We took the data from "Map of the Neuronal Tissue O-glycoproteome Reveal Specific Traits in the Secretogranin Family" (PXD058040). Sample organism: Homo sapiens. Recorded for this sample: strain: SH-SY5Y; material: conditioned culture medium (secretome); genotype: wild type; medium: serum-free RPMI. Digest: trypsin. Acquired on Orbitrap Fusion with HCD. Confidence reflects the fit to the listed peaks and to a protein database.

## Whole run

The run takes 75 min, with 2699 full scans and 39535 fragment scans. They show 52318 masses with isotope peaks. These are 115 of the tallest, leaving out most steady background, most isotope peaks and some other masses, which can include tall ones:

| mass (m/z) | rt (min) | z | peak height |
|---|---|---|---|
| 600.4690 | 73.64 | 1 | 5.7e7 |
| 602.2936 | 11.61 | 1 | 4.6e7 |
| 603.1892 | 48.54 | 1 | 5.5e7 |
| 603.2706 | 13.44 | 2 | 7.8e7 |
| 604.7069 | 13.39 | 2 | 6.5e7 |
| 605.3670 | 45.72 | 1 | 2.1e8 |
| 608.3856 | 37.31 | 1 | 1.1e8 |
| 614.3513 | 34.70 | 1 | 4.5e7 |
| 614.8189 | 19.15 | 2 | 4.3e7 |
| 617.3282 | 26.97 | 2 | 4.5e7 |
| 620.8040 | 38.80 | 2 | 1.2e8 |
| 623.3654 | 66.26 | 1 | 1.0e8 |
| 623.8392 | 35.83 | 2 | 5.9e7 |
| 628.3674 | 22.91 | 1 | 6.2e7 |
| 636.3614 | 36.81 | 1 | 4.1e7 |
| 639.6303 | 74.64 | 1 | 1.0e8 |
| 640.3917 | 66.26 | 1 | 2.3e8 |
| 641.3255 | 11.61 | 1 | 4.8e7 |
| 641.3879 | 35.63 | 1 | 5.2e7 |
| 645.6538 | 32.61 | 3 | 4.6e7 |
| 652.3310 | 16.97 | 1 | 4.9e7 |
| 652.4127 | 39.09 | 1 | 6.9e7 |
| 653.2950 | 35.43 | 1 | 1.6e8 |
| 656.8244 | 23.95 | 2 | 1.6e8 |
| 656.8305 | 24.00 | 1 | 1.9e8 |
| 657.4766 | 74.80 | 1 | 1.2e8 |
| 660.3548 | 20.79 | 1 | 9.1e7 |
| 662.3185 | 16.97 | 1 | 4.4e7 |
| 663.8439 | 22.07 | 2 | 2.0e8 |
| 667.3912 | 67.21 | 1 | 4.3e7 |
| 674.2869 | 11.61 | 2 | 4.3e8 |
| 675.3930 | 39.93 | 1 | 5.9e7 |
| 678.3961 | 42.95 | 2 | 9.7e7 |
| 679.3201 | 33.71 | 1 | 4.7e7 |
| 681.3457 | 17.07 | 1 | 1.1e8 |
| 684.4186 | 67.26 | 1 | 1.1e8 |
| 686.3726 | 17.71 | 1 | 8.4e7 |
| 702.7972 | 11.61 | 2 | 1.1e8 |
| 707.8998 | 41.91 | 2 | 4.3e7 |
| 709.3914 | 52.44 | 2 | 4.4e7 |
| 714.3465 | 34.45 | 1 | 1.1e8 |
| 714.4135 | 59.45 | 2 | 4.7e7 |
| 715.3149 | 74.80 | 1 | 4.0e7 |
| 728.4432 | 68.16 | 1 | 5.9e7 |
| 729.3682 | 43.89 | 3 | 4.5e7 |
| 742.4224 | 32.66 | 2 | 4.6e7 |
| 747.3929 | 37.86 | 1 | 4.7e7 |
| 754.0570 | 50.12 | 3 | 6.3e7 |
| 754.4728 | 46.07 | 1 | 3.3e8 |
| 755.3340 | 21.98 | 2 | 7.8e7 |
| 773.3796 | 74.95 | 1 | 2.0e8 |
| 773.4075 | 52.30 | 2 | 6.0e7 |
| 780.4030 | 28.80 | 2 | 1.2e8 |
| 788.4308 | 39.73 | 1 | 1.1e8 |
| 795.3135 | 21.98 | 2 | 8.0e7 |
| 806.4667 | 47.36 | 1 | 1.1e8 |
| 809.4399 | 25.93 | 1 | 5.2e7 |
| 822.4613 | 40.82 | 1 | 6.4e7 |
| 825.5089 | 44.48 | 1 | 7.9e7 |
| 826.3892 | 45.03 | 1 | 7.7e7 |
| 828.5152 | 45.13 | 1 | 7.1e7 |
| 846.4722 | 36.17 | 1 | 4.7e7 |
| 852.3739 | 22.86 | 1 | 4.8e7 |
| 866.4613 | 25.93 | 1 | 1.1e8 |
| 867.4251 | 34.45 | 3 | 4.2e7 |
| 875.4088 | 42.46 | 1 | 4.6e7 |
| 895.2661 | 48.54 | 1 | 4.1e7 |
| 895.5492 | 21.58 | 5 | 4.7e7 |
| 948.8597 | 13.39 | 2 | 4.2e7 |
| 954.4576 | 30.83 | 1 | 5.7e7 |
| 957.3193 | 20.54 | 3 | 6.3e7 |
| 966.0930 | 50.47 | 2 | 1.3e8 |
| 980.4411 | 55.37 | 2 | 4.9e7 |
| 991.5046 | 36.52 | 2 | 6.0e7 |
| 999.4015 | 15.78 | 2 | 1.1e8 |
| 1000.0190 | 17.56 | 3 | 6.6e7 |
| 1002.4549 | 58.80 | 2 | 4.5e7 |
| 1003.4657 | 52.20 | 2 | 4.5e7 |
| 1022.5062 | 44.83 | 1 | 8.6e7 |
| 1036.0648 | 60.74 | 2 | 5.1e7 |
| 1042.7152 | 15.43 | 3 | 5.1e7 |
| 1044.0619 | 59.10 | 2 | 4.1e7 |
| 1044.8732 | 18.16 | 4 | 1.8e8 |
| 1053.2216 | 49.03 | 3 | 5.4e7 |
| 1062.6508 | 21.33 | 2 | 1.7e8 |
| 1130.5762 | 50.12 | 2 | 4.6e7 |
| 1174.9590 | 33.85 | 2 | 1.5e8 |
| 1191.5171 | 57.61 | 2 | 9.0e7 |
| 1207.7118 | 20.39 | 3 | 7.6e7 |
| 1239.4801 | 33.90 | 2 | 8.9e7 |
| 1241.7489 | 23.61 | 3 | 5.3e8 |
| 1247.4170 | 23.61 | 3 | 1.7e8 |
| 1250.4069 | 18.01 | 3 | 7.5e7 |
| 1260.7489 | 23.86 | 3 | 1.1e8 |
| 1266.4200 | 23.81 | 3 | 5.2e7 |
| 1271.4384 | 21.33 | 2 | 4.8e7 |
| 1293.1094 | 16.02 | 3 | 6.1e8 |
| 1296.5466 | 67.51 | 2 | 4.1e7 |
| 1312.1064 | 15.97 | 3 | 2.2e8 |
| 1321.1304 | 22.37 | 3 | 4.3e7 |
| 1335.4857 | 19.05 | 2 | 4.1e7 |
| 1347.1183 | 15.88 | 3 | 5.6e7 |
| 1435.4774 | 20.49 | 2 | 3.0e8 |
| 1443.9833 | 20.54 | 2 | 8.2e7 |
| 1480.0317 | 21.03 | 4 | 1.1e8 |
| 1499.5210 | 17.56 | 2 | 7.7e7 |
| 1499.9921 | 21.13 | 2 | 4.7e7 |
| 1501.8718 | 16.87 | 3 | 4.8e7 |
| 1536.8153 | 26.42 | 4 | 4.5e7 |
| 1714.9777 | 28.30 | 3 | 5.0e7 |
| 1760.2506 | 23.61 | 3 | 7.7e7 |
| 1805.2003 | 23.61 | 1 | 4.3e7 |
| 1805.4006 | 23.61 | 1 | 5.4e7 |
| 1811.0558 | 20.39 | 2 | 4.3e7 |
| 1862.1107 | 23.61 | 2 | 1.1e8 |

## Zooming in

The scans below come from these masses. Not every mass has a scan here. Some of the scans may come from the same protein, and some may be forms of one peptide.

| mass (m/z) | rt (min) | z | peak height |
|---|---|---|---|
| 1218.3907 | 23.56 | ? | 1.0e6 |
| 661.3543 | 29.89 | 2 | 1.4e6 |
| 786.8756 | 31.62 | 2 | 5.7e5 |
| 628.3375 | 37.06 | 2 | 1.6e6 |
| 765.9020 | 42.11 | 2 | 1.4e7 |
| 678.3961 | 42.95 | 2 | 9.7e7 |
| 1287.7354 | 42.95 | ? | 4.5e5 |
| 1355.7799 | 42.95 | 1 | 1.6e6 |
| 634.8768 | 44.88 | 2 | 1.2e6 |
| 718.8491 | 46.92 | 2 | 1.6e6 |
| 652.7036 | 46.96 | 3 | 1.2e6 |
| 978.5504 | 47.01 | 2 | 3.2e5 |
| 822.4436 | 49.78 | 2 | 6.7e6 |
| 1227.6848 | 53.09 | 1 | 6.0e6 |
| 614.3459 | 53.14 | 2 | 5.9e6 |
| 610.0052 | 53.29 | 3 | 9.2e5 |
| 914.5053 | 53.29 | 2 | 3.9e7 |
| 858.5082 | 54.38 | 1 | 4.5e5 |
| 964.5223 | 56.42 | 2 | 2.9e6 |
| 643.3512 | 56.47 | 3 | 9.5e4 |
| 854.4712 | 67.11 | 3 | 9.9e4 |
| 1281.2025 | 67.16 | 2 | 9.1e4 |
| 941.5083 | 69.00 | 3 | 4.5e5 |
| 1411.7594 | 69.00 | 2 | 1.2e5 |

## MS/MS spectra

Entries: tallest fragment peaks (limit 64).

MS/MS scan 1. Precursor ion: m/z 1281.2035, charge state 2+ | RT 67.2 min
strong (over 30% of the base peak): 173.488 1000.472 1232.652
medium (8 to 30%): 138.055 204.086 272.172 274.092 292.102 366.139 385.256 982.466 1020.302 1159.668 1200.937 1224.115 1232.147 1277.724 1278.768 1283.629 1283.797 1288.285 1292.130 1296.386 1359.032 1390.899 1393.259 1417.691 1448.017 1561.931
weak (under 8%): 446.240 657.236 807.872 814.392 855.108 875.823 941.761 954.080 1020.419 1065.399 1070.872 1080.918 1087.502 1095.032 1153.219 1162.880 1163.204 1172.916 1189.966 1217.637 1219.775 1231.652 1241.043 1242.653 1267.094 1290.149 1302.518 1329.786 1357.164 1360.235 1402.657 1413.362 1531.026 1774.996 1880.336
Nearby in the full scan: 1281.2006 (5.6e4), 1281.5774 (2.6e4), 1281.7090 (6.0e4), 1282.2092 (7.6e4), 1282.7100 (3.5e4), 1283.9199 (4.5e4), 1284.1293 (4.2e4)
Labelled peaks: y2 = 272.172 | y3 = 385.256 | b8 = 814.392 | b9-H2O = 982.466 | b9 = 1000.472 | y11 = 1278.768 | b12 = 1283.629 | y14 = 1561.931
Ranked matches: {"EALTQAEAWPSVPTDLLQLLLPR": "60%", "other": "40%"}
Protein: Galectin-3-binding protein (LGALS3BP, Q08380), if the peptide is right

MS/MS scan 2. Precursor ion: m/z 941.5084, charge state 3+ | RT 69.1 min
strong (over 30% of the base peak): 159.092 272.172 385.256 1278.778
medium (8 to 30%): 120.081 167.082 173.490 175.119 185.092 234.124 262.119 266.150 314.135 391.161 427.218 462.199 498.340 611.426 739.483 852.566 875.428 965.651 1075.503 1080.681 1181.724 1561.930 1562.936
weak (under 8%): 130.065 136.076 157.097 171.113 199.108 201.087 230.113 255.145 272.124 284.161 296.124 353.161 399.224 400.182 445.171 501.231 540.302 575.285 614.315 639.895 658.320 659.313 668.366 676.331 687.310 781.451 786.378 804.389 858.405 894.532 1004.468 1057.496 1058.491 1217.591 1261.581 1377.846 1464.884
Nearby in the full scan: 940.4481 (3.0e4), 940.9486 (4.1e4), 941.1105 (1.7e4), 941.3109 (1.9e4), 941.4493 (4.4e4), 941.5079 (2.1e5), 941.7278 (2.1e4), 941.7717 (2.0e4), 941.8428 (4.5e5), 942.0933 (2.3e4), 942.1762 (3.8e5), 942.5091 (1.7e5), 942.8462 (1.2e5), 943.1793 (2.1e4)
Labelled peaks: immonium F = 120.081 | internal PS-CO = 157.097 | immonium W = 159.092 | internal PS-H2O = 167.082 | internal PT-CO = 171.113 | y1 = 175.119 | internal PS = 185.092 | internal PT = 199.108 | internal EA = 201.087 | internal TQ = 230.113 | a2 = 234.124 | y2-NH3 = 255.145 | b2 = 262.119 | internal PSV-H2O = 266.150 | internal AEA = 272.124 | y2 = 272.172 | internal PSV = 284.161 | internal PTD-H2O = 296.124 | internal PTD = 314.135 | y3 = 385.256 | b3 = 391.161 | internal QAEA = 400.182 | internal PTDL = 427.218 | b4-NH3 = 445.171 | b4 = 462.199 | y4 = 498.340 | internal PTDLL = 540.302 | b5 = 575.285 | y5 = 611.426 | y11++ = 639.895 | b6-H2O = 658.320 | internal PTDLLQ = 668.366 | b6 = 676.331 | y6 = 739.483 | b7-H2O = 786.378 | b7 = 804.389 | y7 = 852.566 | b8-NH3 = 858.405 | b8 = 875.428 | y8 = 965.651 | b9 = 1004.468 | b10-H2O = 1057.496 | b10 = 1075.503 | y9 = 1080.681 | y10 = 1181.724 | b11 = 1261.581 | y11 = 1278.778 | y12 = 1377.846 | y13 = 1464.884 | y14 = 1561.930 | y14 iso1 = 1562.936
Ranked matches: {"NFEALTQAEAWPSVPTDLLQLLLPR": "99%"}
Protein: Galectin-3-binding protein (LGALS3BP, Q08380)

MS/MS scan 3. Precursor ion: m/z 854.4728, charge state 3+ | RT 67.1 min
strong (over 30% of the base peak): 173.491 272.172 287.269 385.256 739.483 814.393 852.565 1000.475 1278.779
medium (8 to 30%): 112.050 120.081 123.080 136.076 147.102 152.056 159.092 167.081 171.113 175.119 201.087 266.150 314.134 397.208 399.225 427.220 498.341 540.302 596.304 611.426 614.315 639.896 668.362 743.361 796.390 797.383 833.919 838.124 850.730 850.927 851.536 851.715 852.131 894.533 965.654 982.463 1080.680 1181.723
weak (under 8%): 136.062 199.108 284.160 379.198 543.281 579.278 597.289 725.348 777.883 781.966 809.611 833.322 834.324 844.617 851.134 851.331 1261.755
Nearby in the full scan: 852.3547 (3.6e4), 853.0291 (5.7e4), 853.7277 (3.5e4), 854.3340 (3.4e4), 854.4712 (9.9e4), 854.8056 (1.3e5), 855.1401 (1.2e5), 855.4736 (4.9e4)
Relative to scan 2, this peptide measures about 261.11 Da lighter. Recurring here: scan 2's y5, y6, y7, y8, y9, y10, y11 and y11++. Shifted by that mass: that scan's b4 to 201.087 (b2 here), b7 to 543.281 (b5 here), b8 to 614.315 (b6 here), b9 to 743.361 (b7 here), b10 to 814.393 (b8 here).
Labelled peaks: immonium W = 159.092 | internal PT-CO = 171.113 | y1 = 175.119 | internal PT = 199.108 | b2 = 201.087 | internal PSV-H2O = 266.150 | y2 = 272.172 | internal PSV = 284.160 | internal PTD = 314.134 | y3 = 385.256 | b4-H2O = 397.208 | internal PTDL = 427.220 | y4 = 498.341 | internal PTDLL = 540.302 | b5 = 543.281 | b6-H2O = 596.304 | b6-NH3 = 597.289 | y5 = 611.426 | b6 = 614.315 | y11++ = 639.896 | internal PTDLLQ = 668.362 | b7-H2O = 725.348 | y6 = 739.483 | b7 = 743.361 | b8-H2O = 796.390 | b8 = 814.393 | y7 = 852.565 | y8 = 965.654 | b9-H2O = 982.463 | b9 = 1000.475 | y9 = 1080.680 | y10 = 1181.723 | y11-NH3 = 1261.755 | y11 = 1278.779
Ranked matches: {"EALTQAEAWPSVPTDLLQLLLPR": "99%"}
Protein: Galectin-3-binding protein (LGALS3BP, Q08380)

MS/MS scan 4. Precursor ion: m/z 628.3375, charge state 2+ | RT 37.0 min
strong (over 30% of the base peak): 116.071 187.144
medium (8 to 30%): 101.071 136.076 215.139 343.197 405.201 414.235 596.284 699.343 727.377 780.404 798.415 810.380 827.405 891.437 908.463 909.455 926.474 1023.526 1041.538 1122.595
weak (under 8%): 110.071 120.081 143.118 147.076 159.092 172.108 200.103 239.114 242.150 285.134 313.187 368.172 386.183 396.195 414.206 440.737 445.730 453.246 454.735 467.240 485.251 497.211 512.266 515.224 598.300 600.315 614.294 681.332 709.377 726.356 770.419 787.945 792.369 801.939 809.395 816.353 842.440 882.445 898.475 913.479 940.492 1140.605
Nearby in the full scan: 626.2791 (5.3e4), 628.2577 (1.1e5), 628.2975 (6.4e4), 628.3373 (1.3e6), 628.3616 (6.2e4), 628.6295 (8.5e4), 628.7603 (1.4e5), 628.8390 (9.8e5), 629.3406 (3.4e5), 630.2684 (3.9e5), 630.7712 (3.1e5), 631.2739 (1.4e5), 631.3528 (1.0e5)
Labelled peaks: immonium Q = 101.071 | immonium H = 110.071 | y1 = 116.071 | immonium F = 120.081 | internal QA-CO = 172.108 | a2 = 187.144 | internal QA = 200.103 | b2 = 215.139 | internal HT = 239.114 | internal LQ = 242.150 | internal FH = 285.134 | internal LQA = 313.187 | b3 = 343.197 | internal FHT-H2O = 368.172 | internal FHT = 386.183 | b4 = 414.235 | y4 = 453.246 | internal FHTV = 485.251 | b9-H2O++ = 512.266 | internal EFHT = 515.224 | y5 = 600.315 | y7 = 842.440 | y8 = 913.479 | b8 = 940.492 | b9-H2O = 1023.526 | b9 = 1041.538 | b10-H2O = 1122.595 | b10 = 1140.605
Ranked matches: {"TLQALEFHTVP": "99%"}
Protein: Galectin-3-binding protein (LGALS3BP, Q08380)

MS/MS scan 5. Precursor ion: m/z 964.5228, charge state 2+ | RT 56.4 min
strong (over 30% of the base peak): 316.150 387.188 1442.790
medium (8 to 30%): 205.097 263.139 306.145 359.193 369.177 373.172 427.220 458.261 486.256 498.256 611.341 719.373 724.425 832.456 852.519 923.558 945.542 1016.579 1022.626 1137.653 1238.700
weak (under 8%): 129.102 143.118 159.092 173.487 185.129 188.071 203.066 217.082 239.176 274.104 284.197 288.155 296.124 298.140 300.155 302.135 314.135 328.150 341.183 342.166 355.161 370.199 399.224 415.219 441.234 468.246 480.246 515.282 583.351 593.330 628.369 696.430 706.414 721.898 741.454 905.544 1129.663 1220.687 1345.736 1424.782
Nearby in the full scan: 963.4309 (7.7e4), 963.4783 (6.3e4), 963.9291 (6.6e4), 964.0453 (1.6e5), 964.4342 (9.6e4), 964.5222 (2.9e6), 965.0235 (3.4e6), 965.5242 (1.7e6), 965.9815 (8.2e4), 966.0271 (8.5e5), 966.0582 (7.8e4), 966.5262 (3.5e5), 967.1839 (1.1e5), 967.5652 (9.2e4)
Labelled peaks: immonium W = 159.092 | internal LA = 185.129 | b2 = 203.066 | y1 = 205.097 | internal SE = 217.082 | internal LAV = 284.197 | a3 = 288.155 | internal PSE-H2O = 296.124 | b3-H2O = 298.140 | internal DLA = 300.155 | y2 = 306.145 | internal PSE = 314.135 | b3 = 316.150 | a4 = 359.193 | b4-H2O = 369.177 | b4 = 387.188 | internal DLAV = 399.224 | internal PSEL = 427.220 | a5 = 458.261 | b5-H2O = 468.246 | b5 = 486.256 | internal PSELA = 498.256 | internal PSELAL = 611.341 | y6 = 719.373 | y13++ = 721.898 | y7 = 832.456 | y8 = 945.542 | y9 = 1016.579 | y10 = 1129.663 | y12 = 1345.736 | y13-H2O = 1424.782 | y13 = 1442.790
Ranked matches: {"SDLAVPSELALLKAVDTW": "99%"}
Protein: Galectin-3-binding protein (LGALS3BP, Q08380)

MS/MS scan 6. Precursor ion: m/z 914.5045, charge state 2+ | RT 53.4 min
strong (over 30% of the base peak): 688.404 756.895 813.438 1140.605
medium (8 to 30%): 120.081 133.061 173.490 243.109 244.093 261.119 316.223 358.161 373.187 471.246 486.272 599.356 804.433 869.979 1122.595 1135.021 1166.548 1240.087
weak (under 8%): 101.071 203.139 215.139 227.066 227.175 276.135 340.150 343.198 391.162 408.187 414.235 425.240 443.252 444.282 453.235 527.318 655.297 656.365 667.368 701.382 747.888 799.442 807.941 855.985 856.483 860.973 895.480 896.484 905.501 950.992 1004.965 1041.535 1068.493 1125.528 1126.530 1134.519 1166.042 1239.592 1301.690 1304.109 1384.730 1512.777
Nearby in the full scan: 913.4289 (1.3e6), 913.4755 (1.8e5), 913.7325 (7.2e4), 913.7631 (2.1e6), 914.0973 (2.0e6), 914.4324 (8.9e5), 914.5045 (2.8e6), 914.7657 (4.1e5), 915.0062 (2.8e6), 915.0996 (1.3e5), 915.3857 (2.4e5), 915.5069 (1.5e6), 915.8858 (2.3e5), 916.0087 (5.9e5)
Compared with scan 4, this peptide measures about 572.33 Da heavier. Shared peaks include that scan's b2, b3, b4, b9 and b10. Moved by the same mass: that scan's y1 to 688.404 (y6 here).
Labelled peaks: immonium Q = 101.071 | immonium F = 120.081 | y2 = 203.139 | b2 = 215.139 | internal LL = 227.175 | internal FQ = 276.135 | y3 = 316.223 | b3 = 343.198 | internal PFQ = 373.187 | b4 = 414.235 | y4 = 444.282 | internal PFQL = 486.272 | b5 = 527.318 | internal PFQLL = 599.356 | b6 = 656.365 | y6 = 688.404 | b13-H2O++ = 747.888 | b13++ = 756.895 | b14-H2O++ = 804.433 | b14++ = 813.438 | b15-H2O++ = 860.973 | b15++ = 869.979 | prec-H2O++ = 905.501 | b9 = 1041.535 | b10-H2O = 1122.595 | b10 = 1140.605 | y11 = 1301.690 | b12 = 1384.730 | b13 = 1512.777
Ranked matches: {"TLQALEFHTVPFQLLA": "99%"}
Protein: Galectin-3-binding protein (LGALS3BP, Q08380)

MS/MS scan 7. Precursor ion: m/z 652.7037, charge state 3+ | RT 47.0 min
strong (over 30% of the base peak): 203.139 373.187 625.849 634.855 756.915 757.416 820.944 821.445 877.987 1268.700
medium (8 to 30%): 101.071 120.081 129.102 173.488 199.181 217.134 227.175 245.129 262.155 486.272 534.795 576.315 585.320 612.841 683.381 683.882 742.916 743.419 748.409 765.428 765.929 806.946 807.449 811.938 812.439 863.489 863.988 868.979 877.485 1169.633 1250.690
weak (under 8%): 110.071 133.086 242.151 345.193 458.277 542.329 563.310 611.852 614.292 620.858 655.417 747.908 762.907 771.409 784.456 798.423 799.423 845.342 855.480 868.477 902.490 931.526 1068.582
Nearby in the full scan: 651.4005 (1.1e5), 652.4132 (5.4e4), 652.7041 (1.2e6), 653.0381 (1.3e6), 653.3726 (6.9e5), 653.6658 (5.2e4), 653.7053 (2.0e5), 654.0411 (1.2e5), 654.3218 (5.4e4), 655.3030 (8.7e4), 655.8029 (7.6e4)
Against scan 6, the neutral mass is about 128.09 Da heavier. Recurring here: that scan's y2. Shifted by that mass: scan 6's b4 to 542.329 (b5 here), b5 to 655.417 (b6 here), b6 to 784.456 (b7 here), b9 to 1169.633 (b10 here), b10 to 1268.700 (b11 here).
Labelled peaks: immonium Q = 101.071 | immonium H = 110.071 | immonium F = 120.081 | internal LL-CO = 199.181 | y2 = 203.139 | internal PF-CO = 217.134 | internal LL = 227.175 | internal LQ = 242.151 | internal PF = 245.129 | internal PFQ = 373.187 | internal PFQL = 486.272 | b9++ = 534.795 | b5 = 542.329 | b10-H2O++ = 576.315 | b10++ = 585.320 | b11-H2O++ = 625.849 | b11++ = 634.855 | b6 = 655.417 | b12++ = 683.381 | b12++ iso1 = 683.882 | b13-H2O++ = 747.908 | b13-H2O++ iso1 = 748.409 | b13++ = 756.915 | b13++ iso1 = 757.416 | b7 = 784.456 | b14-H2O++ = 811.938 | b14-NH3++ = 812.439 | b14++ = 820.944 | b14++ iso1 = 821.445 | y15++ = 863.988 | b15-H2O++ = 868.477 | b15-NH3++ = 868.979 | b15++ = 877.485 | b15++ iso1 = 877.987 | b8 = 931.526 | b9 = 1068.582 | b10 = 1169.633 | b11-H2O = 1250.690 | b11 = 1268.700
Ranked matches: {"KTLQALEFHTVPFQLLA": "99%"}
Protein: Galectin-3-binding protein (LGALS3BP, Q08380)

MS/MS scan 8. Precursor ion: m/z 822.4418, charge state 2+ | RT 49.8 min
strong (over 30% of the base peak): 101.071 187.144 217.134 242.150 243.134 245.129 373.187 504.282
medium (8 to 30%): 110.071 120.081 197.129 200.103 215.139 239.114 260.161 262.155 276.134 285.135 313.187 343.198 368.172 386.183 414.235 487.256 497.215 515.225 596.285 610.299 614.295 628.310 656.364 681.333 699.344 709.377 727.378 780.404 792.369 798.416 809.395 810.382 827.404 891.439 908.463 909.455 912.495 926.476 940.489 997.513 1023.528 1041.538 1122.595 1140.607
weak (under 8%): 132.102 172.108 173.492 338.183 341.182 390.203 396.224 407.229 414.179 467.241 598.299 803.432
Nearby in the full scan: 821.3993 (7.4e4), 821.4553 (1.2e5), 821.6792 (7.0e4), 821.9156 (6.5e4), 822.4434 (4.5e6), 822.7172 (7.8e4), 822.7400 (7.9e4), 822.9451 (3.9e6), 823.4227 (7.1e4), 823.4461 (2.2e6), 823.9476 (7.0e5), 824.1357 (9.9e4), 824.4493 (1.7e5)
Against scan 6, this peptide measures about 184.13 Da lighter. The peaks in common include that scan's b2, b3, b4, b6, b9 and b10. Moved by the same mass: scan 6's y3 to 132.102 (y1 here), y4 to 260.161 (y2 here), y6 to 504.282 (y4 here).
Labelled peaks: immonium Q = 101.071 | immonium H = 110.071 | immonium F = 120.081 | y1 = 132.102 | internal QA-CO = 172.108 | a2 = 187.144 | b2-H2O = 197.129 | internal QA = 200.103 | b2 = 215.139 | internal PF-CO = 217.134 | internal HT = 239.114 | y2-H2O = 242.150 | y2-NH3 = 243.134 | internal PF = 245.129 | y2 = 260.161 | internal FQ = 276.134 | internal FH = 285.135 | internal LQA = 313.187 | internal HTV = 338.183 | b3 = 343.198 | internal FHT-H2O = 368.172 | internal PFQ = 373.187 | internal FHT = 386.183 | y3-NH3 = 390.203 | b4-H2O = 396.224 | y3 = 407.229 | internal EFH = 414.179 | b4 = 414.235 | y4-NH3 = 487.256 | y4 = 504.282 | internal EFHT = 515.225 | b6 = 656.364 | b7 = 803.432 | a8 = 912.495 | b8 = 940.489 | b9-H2O = 1023.528 | b9 = 1041.538 | b10-H2O = 1122.595 | b10 = 1140.607
Ranked matches: {"TLQALEFHTVPFQL": "99%"}
Protein: Galectin-3-binding protein (LGALS3BP, Q08380)

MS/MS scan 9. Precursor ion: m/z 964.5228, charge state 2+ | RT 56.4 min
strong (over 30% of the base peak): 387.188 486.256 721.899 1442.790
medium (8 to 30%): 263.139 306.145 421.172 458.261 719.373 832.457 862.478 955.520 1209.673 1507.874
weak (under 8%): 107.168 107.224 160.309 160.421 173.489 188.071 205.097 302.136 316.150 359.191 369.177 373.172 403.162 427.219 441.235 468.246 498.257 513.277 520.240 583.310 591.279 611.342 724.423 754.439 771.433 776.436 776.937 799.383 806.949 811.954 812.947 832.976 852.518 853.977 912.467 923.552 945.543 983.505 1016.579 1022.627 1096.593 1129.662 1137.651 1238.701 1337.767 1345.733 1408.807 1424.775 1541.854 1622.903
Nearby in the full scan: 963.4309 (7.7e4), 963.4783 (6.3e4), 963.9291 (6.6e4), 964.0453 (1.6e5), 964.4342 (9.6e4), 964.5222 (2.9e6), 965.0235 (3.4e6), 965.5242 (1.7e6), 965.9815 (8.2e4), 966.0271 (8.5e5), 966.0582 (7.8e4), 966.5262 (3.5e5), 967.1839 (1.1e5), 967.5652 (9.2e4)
The same precursor as scan 5 and at about the same time. Recurring here: that scan's y6, y7, y8, y9, y10, y12, y13 and y13++.
Labelled peaks: y1 = 205.097 | y2 = 306.145 | b3 = 316.150 | a4 = 359.191 | b4-H2O = 369.177 | b4 = 387.188 | y3-H2O = 403.162 | y3 = 421.172 | internal PSEL = 427.219 | a5 = 458.261 | b5-H2O = 468.246 | b5 = 486.256 | internal PSELA = 498.257 | y4 = 520.240 | b6 = 583.310 | y5 = 591.279 | internal PSELAL = 611.342 | y6 = 719.373 | y13++ = 721.899 | b15++ = 754.439 | y14++ = 771.433 | b8 = 799.383 | y15++ = 806.949 | b16++ = 811.954 | y7 = 832.457 | b17++ = 862.478 | b9 = 912.467 | y8 = 945.543 | prec-H2O++ = 955.520 | b10 = 983.505 | y9 = 1016.579 | b11 = 1096.593 | y10 = 1129.662 | b12 = 1209.673 | b13 = 1337.767 | y12 = 1345.733 | b14 = 1408.807 | y13-H2O = 1424.775 | y13 = 1442.790 | b15 = 1507.874 | y14 = 1541.854 | b16 = 1622.903
Ranked matches: {"SDLAVPSELALLKAVDTW": "99%"}
Protein: Galectin-3-binding protein (LGALS3BP, Q08380)

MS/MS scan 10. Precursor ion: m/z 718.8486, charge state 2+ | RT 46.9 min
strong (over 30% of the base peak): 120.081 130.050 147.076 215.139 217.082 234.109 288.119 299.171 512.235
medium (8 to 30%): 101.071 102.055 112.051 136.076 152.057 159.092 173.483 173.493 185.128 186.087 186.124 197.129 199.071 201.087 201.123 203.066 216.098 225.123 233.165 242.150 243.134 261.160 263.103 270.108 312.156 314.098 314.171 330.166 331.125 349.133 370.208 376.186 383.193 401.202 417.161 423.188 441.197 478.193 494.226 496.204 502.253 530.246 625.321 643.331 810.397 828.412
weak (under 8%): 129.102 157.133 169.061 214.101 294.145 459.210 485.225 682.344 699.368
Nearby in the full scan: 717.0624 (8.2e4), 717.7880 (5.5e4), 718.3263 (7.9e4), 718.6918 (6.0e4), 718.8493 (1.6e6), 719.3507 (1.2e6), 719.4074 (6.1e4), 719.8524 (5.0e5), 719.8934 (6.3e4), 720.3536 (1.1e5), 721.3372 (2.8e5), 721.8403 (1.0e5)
Labelled peaks: immonium Q = 101.071 | a1 = 102.055 | immonium F = 120.081 | y1-NH3 = 130.050 | y1 = 147.076 | internal AL-CO = 157.133 | internal AL = 185.128 | internal GQ = 186.087 | internal EA = 201.087 | internal LS = 201.123 | internal DS = 203.066 | a2 = 215.139 | y2-H2O = 216.098 | y2-NH3 = 217.082 | b2-H2O = 225.123 | internal IF-CO = 233.165 | y2 = 234.109 | internal QI = 242.150 | b2 = 243.134 | internal IF = 261.160 | internal FD = 263.103 | internal SEA-H2O = 270.108 | internal SEA = 288.119 | internal LGQ = 299.171 | b3-H2O = 312.156 | internal EAL = 314.171 | b3 = 330.166 | y3-H2O = 331.125 | y3 = 349.133 | internal ALGQ = 370.208 | internal IFD = 376.186 | internal LSEA = 401.202 | b4-H2O = 441.197 | b4 = 459.210 | y4-H2O = 478.193 | y4 = 496.204 | a5 = 502.253 | b5-H2O = 512.235 | b5 = 530.246 | b6-H2O = 625.321 | b6 = 643.331 | b7-H2O = 682.344 | b8-H2O = 810.397 | b8 = 828.412
Ranked matches: {"ELSEALGQIFDSQ": "99%"}
Protein: Galectin-3-binding protein (LGALS3BP, Q08380)

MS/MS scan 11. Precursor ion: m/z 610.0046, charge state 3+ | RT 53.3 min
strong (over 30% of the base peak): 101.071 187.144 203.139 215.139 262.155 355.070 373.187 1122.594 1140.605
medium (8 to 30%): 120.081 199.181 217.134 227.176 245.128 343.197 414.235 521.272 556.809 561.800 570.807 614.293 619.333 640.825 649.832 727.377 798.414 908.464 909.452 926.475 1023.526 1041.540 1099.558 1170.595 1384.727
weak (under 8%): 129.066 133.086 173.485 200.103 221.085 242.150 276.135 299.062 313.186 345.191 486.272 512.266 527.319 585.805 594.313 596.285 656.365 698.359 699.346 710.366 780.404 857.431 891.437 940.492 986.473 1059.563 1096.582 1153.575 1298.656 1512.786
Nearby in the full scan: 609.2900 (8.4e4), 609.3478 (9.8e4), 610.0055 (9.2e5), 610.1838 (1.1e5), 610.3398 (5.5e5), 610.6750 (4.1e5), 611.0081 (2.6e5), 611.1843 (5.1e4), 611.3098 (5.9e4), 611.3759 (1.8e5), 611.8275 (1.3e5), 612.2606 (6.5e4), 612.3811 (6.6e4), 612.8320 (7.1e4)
Same neutral mass as scan 6, at another charge and at about the same time. Shared peaks include that scan's b4, b5, b6, b9, b10, b12, b13 and y2.
Labelled peaks: immonium Q = 101.071 | immonium F = 120.081 | a2 = 187.144 | internal LL-CO = 199.181 | internal QA = 200.103 | y2 = 203.139 | b2 = 215.139 | internal PF-CO = 217.134 | internal LL = 227.176 | internal LQ = 242.150 | internal PF = 245.128 | internal FQ = 276.135 | internal LQA = 313.186 | b3 = 343.197 | internal PFQ = 373.187 | b4 = 414.235 | internal PFQL = 486.272 | b9-H2O++ = 512.266 | b9++ = 521.272 | b5 = 527.319 | b10-H2O++ = 561.800 | b10++ = 570.807 | b11++ = 619.333 | b6 = 656.365 | b8 = 940.492 | b9-H2O = 1023.526 | b9 = 1041.540 | b10-H2O = 1122.594 | b10 = 1140.605 | b12 = 1384.727 | b13 = 1512.786
Ranked matches: {"TLQALEFHTVPFQLLA": "99%"}
Protein: Galectin-3-binding protein (LGALS3BP, Q08380)

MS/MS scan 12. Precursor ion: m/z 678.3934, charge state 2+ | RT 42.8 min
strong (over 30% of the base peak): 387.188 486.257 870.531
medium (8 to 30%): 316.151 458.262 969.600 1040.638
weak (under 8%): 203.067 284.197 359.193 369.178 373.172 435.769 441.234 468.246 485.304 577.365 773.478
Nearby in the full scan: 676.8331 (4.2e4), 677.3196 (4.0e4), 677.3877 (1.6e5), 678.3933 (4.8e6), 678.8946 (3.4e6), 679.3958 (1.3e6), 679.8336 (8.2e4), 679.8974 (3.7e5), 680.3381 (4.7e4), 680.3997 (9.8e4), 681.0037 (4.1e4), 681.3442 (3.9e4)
Compared with scan 5, this peptide measures about 572.26 Da lighter. The peaks in common include that scan's b2, b3, b4 and b5. Moved by the same mass, divided by the ion's charge: scan 5's y12 to 773.478 (y7 here), y13 to 870.531 (y8 here), y13++ to 435.769 (y8++ here).
Labelled peaks: b2 = 203.067 | internal LAV = 284.197 | b3 = 316.151 | a4 = 359.193 | b4-H2O = 369.178 | b4 = 387.188 | y8++ = 435.769 | a5 = 458.262 | b5-H2O = 468.246 | y9++ = 485.304 | b5 = 486.257 | y11++ = 577.365 | y7 = 773.478 | y8 = 870.531 | y9 = 969.600 | y10 = 1040.638
Ranked matches: {"SDLAVPSELALLK": "90%"}
Protein: Galectin-3-binding protein (LGALS3BP, Q08380)

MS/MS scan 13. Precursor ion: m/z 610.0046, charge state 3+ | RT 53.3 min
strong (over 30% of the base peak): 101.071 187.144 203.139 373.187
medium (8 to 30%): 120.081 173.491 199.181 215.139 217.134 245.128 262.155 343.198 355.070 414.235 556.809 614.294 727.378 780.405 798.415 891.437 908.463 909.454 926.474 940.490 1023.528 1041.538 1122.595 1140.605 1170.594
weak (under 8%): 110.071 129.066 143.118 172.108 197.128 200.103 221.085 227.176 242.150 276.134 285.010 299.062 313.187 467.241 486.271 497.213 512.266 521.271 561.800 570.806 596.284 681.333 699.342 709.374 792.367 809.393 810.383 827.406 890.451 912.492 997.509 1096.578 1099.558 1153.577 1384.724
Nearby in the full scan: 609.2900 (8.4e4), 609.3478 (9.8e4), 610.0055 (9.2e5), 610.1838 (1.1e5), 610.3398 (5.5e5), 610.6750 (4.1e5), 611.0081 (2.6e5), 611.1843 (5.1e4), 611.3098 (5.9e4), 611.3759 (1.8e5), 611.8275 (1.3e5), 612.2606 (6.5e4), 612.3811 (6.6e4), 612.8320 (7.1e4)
The same precursor as scan 11 and at about the same time. The peaks in common include scan 11's b4, b8, b9, b9++, b10, b10++, b12 and y2.
Labelled peaks: immonium Q = 101.071 | immonium H = 110.071 | immonium F = 120.081 | internal QA-CO = 172.108 | a2 = 187.144 | b2-H2O = 197.128 | internal LL-CO = 199.181 | internal QA = 200.103 | y2 = 203.139 | b2 = 215.139 | internal PF-CO = 217.134 | internal LL = 227.176 | internal LQ = 242.150 | internal PF = 245.128 | internal FQ = 276.134 | internal LQA = 313.187 | b3 = 343.198 | internal PFQ = 373.187 | b4 = 414.235 | internal PFQL = 486.271 | b9-H2O++ = 512.266 | b9++ = 521.271 | b10-H2O++ = 561.800 | b10++ = 570.806 | a8 = 912.492 | b8 = 940.490 | b9-H2O = 1023.528 | b9 = 1041.538 | b10-H2O = 1122.595 | b10 = 1140.605 | b12 = 1384.724
Ranked matches: {"TLQALEFHTVPFQLLA": "99%"}
Protein: Galectin-3-binding protein (LGALS3BP, Q08380)

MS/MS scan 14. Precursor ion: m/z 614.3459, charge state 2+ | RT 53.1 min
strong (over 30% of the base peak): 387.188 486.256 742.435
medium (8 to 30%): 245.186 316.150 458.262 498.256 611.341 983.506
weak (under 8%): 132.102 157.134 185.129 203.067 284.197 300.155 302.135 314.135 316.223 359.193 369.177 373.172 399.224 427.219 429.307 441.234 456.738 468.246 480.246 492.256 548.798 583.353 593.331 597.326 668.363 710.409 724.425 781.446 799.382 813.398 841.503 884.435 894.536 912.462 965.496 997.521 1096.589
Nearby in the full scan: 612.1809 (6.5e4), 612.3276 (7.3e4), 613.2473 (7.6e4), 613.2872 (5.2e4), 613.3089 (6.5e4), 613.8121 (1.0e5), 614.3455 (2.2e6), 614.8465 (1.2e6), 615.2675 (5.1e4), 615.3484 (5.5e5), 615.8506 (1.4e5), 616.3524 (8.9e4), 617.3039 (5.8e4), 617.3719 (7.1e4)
Compared with scan 12, the neutral mass is about 128.10 Da lighter. Shared peaks include scan 12's b2, b3, b4 and b5. Shifted by that mass: scan 12's y8 to 742.435 (y7 here), y9 to 841.503 (y8 here).
Labelled peaks: y1 = 132.102 | internal LA-CO = 157.134 | internal LA = 185.129 | b2 = 203.067 | y2 = 245.186 | internal LAV = 284.197 | internal DLA = 300.155 | internal PSE = 314.135 | b3 = 316.150 | y3 = 316.223 | a4 = 359.193 | b4-H2O = 369.177 | b4 = 387.188 | internal DLAV = 399.224 | internal PSEL = 427.219 | y4 = 429.307 | a5 = 458.262 | b5-H2O = 468.246 | b5 = 486.256 | internal PSELA = 498.256 | internal PSELAL = 611.341 | y7-H2O = 724.425 | y7 = 742.435 | b8 = 799.382 | y8 = 841.503 | y9-H2O = 894.536 | b9 = 912.462 | b10-H2O = 965.496 | b10 = 983.506 | b11 = 1096.589
Ranked matches: {"SDLAVPSELALL": "99%"}
Protein: Galectin-3-binding protein (LGALS3BP, Q08380)

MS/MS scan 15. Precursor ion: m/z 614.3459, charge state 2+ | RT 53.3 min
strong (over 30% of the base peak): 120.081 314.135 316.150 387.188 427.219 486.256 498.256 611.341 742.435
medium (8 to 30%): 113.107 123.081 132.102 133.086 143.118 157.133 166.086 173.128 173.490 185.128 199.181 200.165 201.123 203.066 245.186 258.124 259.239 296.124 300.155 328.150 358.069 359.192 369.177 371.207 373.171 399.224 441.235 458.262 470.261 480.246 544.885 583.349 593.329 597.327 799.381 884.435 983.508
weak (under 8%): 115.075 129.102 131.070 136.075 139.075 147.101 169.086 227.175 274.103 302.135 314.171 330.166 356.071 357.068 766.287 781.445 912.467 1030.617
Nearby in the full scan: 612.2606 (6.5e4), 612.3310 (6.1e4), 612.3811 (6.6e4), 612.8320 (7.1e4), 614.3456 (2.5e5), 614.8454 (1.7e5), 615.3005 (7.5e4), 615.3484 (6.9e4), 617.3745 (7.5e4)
Same precursor as scan 14 and at about the same time. Shared peaks include scan 14's b4, b5, b8, b9, b10, y1, y2 and y7.
Labelled peaks: y1 = 132.102 | b2 = 203.066 | y2-H2O = 227.175 | y2 = 245.186 | internal PSE-H2O = 296.124 | internal DLA = 300.155 | internal PSE = 314.135 | internal ELA = 314.171 | b3 = 316.150 | internal SEL = 330.166 | a4 = 359.192 | b4-H2O = 369.177 | b4 = 387.188 | internal DLAV = 399.224 | internal PSEL = 427.219 | a5 = 458.262 | b5 = 486.256 | internal PSELA = 498.256 | internal PSELAL = 611.341 | y7 = 742.435 | b8 = 799.381 | b9 = 912.467 | b10 = 983.508
Ranked matches: {"SDLAVPSELALL": "99%"}
Protein: Galectin-3-binding protein (LGALS3BP, Q08380)

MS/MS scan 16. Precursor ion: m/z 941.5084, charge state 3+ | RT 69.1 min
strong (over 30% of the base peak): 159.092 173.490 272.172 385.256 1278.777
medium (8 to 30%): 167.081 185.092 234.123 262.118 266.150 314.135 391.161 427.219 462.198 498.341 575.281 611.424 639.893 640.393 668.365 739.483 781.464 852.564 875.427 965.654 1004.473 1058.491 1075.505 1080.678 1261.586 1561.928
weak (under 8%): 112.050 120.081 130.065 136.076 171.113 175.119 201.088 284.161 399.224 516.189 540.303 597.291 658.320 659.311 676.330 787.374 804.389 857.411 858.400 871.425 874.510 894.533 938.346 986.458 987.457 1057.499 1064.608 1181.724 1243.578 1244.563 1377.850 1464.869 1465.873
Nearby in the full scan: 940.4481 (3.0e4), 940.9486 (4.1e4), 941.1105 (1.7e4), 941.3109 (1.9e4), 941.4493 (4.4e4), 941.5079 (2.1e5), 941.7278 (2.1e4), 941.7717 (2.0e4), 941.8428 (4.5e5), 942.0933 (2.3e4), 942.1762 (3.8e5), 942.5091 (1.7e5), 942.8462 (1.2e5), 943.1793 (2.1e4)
Same precursor as scan 2 and at about the same time. Recurring here: scan 2's y8, y9, y10, y11, y11++, y12, y13 and y14.
Labelled peaks: immonium F = 120.081 | immonium W = 159.092 | internal PS-H2O = 167.081 | y1 = 175.119 | internal PS = 185.092 | internal EA = 201.088 | a2 = 234.123 | b2 = 262.118 | internal PSV-H2O = 266.150 | y2 = 272.172 | internal PSV = 284.161 | internal PTD = 314.135 | y3 = 385.256 | b3 = 391.161 | internal PTDL = 427.219 | b4 = 462.198 | y4 = 498.341 | internal PTDLL = 540.303 | b5 = 575.281 | internal PSVPTD = 597.291 | y5 = 611.424 | y11++ = 639.893 | y11++ iso1 = 640.393 | b6-H2O = 658.320 | internal PTDLLQ = 668.365 | b6 = 676.330 | y6 = 739.483 | y14++ = 781.464 | b7 = 804.389 | y7 = 852.564 | b8-H2O = 857.411 | b8-NH3 = 858.400 | y15++ = 874.510 | b8 = 875.427 | y8 = 965.654 | b9-H2O = 986.458 | b9-H2O iso1 = 987.457 | b9 = 1004.473 | b10-H2O = 1057.499 | b10 = 1075.505 | y9 = 1080.678 | y10 = 1181.724 | b11-H2O = 1243.578 | b11-NH3 = 1244.563 | b11 = 1261.586 | y11 = 1278.777 | y12 = 1377.850 | y13 = 1464.869 | y13 iso1 = 1465.873 | y14 = 1561.928
Ranked matches: {"NFEALTQAEAWPSVPTDLLQLLLPR": "99%"}
Protein: Galectin-3-binding protein (LGALS3BP, Q08380)

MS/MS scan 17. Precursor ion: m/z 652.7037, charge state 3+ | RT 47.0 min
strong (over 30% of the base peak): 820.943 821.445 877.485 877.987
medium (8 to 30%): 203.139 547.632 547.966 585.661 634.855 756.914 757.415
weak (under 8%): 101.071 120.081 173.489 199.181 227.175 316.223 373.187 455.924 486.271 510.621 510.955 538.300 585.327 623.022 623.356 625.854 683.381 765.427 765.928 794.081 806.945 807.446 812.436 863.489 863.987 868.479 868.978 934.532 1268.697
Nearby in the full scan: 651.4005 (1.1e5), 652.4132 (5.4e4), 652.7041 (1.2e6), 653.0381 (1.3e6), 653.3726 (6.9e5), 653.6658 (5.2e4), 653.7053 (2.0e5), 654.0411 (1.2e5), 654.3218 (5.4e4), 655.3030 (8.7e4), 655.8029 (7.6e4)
Same precursor as scan 7 and at about the same time. The peaks in common include scan 7's b11, b11++, b12++, b13++, b14++, b15++, y2 and y15++.
Labelled peaks: immonium Q = 101.071 | immonium F = 120.081 | internal LL-CO = 199.181 | y2 = 203.139 | internal LL = 227.175 | y3 = 316.223 | internal PFQ = 373.187 | internal PFQL = 486.271 | b11-H2O++ = 625.854 | b11++ = 634.855 | b12++ = 683.381 | b13++ = 756.914 | b13++ iso1 = 757.415 | y14++ = 807.446 | b14-NH3++ = 812.436 | b14++ = 820.943 | b14++ iso1 = 821.445 | y15++ = 863.987 | b15-H2O++ = 868.479 | b15-NH3++ = 868.978 | b15++ = 877.485 | b15++ iso1 = 877.987 | b11 = 1268.697
Ranked matches: {"KTLQALEFHTVPFQLLA": "99%"}
Protein: Galectin-3-binding protein (LGALS3BP, Q08380)

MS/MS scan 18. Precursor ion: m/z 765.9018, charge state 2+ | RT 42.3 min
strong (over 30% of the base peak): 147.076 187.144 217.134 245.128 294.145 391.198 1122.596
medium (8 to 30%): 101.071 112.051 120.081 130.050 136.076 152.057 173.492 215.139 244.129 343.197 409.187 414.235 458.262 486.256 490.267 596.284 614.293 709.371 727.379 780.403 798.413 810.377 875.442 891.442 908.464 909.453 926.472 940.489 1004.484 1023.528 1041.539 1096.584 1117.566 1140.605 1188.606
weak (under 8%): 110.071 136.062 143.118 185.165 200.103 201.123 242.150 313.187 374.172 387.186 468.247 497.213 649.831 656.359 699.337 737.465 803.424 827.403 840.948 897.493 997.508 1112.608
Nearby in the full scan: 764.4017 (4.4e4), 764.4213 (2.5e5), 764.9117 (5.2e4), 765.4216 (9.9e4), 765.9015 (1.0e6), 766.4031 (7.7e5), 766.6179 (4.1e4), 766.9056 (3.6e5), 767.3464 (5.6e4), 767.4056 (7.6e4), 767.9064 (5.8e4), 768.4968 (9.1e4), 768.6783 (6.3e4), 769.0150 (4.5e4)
Relative to scan 8, the neutral mass is about 113.08 Da lighter. Shared peaks include that scan's b2, b3, b4, b6, b7, b8, b9 and b10. Shifted by that mass: scan 8's y2 to 147.076 (y1 here), y3 to 294.145 (y2 here), y4 to 391.198 (y3 here).
Labelled peaks: immonium Q = 101.071 | immonium H = 110.071 | immonium F = 120.081 | y1-NH3 = 130.050 | y1 = 147.076 | a2 = 187.144 | internal QA = 200.103 | internal TV = 201.123 | b2 = 215.139 | internal PF-CO = 217.134 | internal LQ = 242.150 | internal PF = 245.128 | y2 = 294.145 | internal LQA = 313.187 | b3 = 343.197 | y3-NH3 = 374.172 | y3 = 391.198 | b4 = 414.235 | y4 = 490.267 | y11-H2O++ = 649.831 | b6 = 656.359 | b7 = 803.424 | y7 = 875.442 | b8 = 940.489 | y8 = 1004.484 | b9-H2O = 1023.528 | b9 = 1041.539 | a10 = 1112.608 | y9 = 1117.566 | b10-H2O = 1122.596 | b10 = 1140.605 | y10 = 1188.606
Ranked matches: {"TLQALEFHTVPFQ": "99%"}
Protein: Galectin-3-binding protein (LGALS3BP, Q08380)

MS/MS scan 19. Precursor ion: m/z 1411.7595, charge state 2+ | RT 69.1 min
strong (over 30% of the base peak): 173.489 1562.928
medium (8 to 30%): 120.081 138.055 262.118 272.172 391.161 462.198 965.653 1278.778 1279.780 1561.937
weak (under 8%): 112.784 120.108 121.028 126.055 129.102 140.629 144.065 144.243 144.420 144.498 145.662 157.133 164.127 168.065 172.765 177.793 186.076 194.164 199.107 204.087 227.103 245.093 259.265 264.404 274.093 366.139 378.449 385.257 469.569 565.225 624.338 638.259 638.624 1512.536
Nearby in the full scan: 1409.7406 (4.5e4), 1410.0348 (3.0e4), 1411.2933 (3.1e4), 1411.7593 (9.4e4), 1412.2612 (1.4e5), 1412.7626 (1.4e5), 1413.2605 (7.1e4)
The same neutral mass as scan 2, in a different charge state and at about the same time. Recurring here: scan 2's b2, b3, b4, y2, y3, y8, y11 and y14.
Labelled peaks: immonium F = 120.081 | b2-NH3 = 245.093 | b2 = 262.118 | y2 = 272.172 | y3 = 385.257 | b3 = 391.161 | b4 = 462.198 | y8 = 965.653 | y11 = 1278.778 | y11 iso1 = 1279.780 | y14 = 1561.937 | y14 iso1 = 1562.928
Ranked matches: {"NFEALTQAEAWPSVPTDLLQLLLPR": "90%"}
Protein: Galectin-3-binding protein (LGALS3BP, Q08380)

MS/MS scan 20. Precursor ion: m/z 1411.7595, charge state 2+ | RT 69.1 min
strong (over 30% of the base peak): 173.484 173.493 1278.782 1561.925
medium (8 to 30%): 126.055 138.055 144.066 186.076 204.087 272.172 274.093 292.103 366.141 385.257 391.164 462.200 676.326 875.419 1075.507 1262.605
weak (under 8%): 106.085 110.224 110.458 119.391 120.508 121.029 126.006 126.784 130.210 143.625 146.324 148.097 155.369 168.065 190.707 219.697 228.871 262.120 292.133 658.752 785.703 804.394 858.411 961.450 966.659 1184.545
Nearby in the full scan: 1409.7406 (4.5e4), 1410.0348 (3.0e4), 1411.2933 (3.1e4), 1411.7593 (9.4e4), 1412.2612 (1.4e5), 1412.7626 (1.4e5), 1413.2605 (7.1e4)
The same precursor as scan 19 and at about the same time. Shared peaks include that scan's b2, b3, b4, y2, y3, y11 and y14.
Labelled peaks: b2 = 262.120 | y2 = 272.172 | y3 = 385.257 | b3 = 391.164 | b4 = 462.200 | b6 = 676.326 | b7 = 804.394 | b8-NH3 = 858.411 | b8 = 875.419 | b10 = 1075.507 | y11 = 1278.782 | y14 = 1561.925
Ranked matches: {"NFEALTQAEAWPSVPTDLLQLLLPR": "90%"}
Protein: Galectin-3-binding protein (LGALS3BP, Q08380)

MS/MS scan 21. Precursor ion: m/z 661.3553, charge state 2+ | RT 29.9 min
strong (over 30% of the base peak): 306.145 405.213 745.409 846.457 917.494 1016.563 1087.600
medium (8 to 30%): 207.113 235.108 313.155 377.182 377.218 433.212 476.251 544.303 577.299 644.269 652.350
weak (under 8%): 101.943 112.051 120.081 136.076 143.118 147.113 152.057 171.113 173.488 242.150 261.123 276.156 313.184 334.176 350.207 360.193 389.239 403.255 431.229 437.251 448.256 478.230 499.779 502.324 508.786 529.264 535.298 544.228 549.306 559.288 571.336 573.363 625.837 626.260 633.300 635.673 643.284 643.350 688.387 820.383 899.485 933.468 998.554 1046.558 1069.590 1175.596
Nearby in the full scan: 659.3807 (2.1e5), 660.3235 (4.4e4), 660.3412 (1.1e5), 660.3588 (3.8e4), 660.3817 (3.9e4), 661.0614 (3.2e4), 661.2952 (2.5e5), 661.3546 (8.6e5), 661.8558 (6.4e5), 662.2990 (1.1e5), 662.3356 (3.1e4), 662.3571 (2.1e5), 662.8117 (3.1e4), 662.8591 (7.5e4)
Labelled peaks: immonium Y = 136.076 | internal AV-CO = 143.118 | y1 = 147.113 | internal AV = 171.113 | a2 = 207.113 | b2 = 235.108 | internal AVA = 242.150 | y2 = 276.156 | b3 = 306.145 | internal YAV = 334.176 | a4 = 377.218 | y3 = 389.239 | b4 = 405.213 | a5 = 448.256 | b5 = 476.251 | y10-H2O++ = 499.779 | y4 = 502.324 | y10++ = 508.786 | y11-H2O++ = 535.298 | y11++ = 544.303 | a6 = 549.306 | b6-H2O = 559.288 | y5 = 573.363 | b6 = 577.299 | y12++ = 625.837 | prec-H2O++ = 652.350 | y6 = 688.387 | y7 = 745.409 | b9 = 820.383 | y8 = 846.457 | y9-H2O = 899.485 | y9 = 917.494 | b10 = 933.468 | y10-H2O = 998.554 | y10 = 1016.563 | b11 = 1046.558 | y11-H2O = 1069.590 | y11 = 1087.600 | b12 = 1175.596
Ranked matches: {"AYAVATGDALLEK": "99%"}
Protein: Galectin-3-binding protein (LGALS3BP, Q08380)

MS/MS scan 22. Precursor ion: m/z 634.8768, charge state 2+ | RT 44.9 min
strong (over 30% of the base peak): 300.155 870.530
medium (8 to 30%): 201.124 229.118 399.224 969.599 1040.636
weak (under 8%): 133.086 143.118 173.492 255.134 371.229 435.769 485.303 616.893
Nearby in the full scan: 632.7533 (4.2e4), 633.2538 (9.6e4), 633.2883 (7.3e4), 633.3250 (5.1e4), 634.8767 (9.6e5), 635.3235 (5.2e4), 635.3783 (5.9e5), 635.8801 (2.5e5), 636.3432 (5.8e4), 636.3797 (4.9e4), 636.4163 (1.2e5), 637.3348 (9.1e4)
Relative to scan 12, this peptide measures about 87.03 Da lighter. Shared peaks include scan 12's y8, y8++, y9, y9++ and y10. Shifted by that mass: that scan's b3 to 229.118 (b2 here), b4 to 300.155 (b3 here), b5 to 399.224 (b4 here).
Labelled peaks: a2 = 201.124 | b2 = 229.118 | b3 = 300.155 | a4 = 371.229 | b4 = 399.224 | y8++ = 435.769 | y9++ = 485.303 | y8 = 870.530 | y9 = 969.599 | y10 = 1040.636
Ranked matches: {"DLAVPSELALLK": "90%"}
Protein: Galectin-3-binding protein (LGALS3BP, Q08380)

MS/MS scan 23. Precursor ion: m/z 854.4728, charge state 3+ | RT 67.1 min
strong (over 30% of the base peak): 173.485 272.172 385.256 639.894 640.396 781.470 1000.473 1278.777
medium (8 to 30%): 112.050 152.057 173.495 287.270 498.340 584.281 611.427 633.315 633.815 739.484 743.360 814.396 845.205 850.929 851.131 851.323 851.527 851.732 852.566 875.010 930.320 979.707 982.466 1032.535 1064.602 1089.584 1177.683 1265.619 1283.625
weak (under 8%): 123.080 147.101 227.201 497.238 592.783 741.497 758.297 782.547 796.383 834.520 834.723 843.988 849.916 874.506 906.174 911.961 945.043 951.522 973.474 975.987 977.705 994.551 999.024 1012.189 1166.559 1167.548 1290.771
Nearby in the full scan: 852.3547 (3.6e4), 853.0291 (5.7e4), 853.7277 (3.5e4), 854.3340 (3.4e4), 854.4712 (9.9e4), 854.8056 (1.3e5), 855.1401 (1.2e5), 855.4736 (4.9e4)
The same precursor as scan 3 and at about the same time. The peaks in common include scan 3's y2, y3, y4, y5, y6, y7, y11 and y11++.
Labelled peaks: y2 = 272.172 | y3 = 385.256 | y4 = 498.340 | y5 = 611.427 | y11++ = 639.894 | y11++ iso1 = 640.396 | y6 = 739.484 | b7 = 743.360 | y14++ = 781.470 | b8-H2O = 796.383 | b8 = 814.396 | y7 = 852.566 | y15++ = 874.506 | y15++ iso1 = 875.010 | b9-H2O = 982.466 | b9 = 1000.473 | b12-H2O = 1265.619 | y11 = 1278.777 | b12 = 1283.625
Ranked matches: {"EALTQAEAWPSVPTDLLQLLLPR": "90%"}
Protein: Galectin-3-binding protein (LGALS3BP, Q08380)

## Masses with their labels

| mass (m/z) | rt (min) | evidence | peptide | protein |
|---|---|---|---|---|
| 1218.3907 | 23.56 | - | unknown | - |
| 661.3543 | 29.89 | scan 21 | AYAVATGDALLEK | LGALS3BP |
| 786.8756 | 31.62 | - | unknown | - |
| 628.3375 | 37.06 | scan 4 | TLQALEFHTVP | LGALS3BP |
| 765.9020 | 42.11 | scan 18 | TLQALEFHTVPFQ | LGALS3BP |
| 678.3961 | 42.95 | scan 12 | SDLAVPSELALLK | LGALS3BP |
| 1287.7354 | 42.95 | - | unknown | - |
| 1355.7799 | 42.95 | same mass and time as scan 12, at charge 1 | SDLAVPSELALLK | LGALS3BP |
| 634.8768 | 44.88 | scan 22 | DLAVPSELALLK | LGALS3BP |
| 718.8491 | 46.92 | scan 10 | ELSEALGQIFDSQ | LGALS3BP |
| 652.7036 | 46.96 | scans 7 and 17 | KTLQALEFHTVPFQLLA | LGALS3BP |
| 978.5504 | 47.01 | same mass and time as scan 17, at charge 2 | KTLQALEFHTVPFQLLA | LGALS3BP |
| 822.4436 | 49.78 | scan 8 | TLQALEFHTVPFQL | LGALS3BP |
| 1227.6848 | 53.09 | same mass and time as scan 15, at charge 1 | SDLAVPSELALL | LGALS3BP |
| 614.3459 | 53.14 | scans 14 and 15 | SDLAVPSELALL | LGALS3BP |
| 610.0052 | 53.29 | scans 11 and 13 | TLQALEFHTVPFQLLA | LGALS3BP |
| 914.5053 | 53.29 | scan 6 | TLQALEFHTVPFQLLA | LGALS3BP |
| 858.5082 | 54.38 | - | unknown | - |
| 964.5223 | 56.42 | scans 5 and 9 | SDLAVPSELALLKAVDTW | LGALS3BP |
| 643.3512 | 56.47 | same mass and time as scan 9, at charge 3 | SDLAVPSELALLKAVDTW | LGALS3BP |
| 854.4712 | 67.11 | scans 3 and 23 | EALTQAEAWPSVPTDLLQLLLPR | LGALS3BP |
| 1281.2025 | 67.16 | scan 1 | EALTQAEAWPSVPTDLLQLLLPR (uncertain) | LGALS3BP, if the peptide is right |
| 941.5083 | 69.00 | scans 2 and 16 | NFEALTQAEAWPSVPTDLLQLLLPR | LGALS3BP |
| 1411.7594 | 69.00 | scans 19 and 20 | NFEALTQAEAWPSVPTDLLQLLLPR | LGALS3BP |

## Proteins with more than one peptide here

- Scans 2, 3, 4, 5, 6, 7, 8, 9, 10, 11, 12, 13, 14, 15, 16, 17, 18, 19, 20, 21, 22 and 23: 13 peptides of Galectin-3-binding protein (LGALS3BP, Q08380). These scans cover residues 138-150, 265-277, 286-328 and 376-392 of its 585 residues. Scan 1 may belong here too.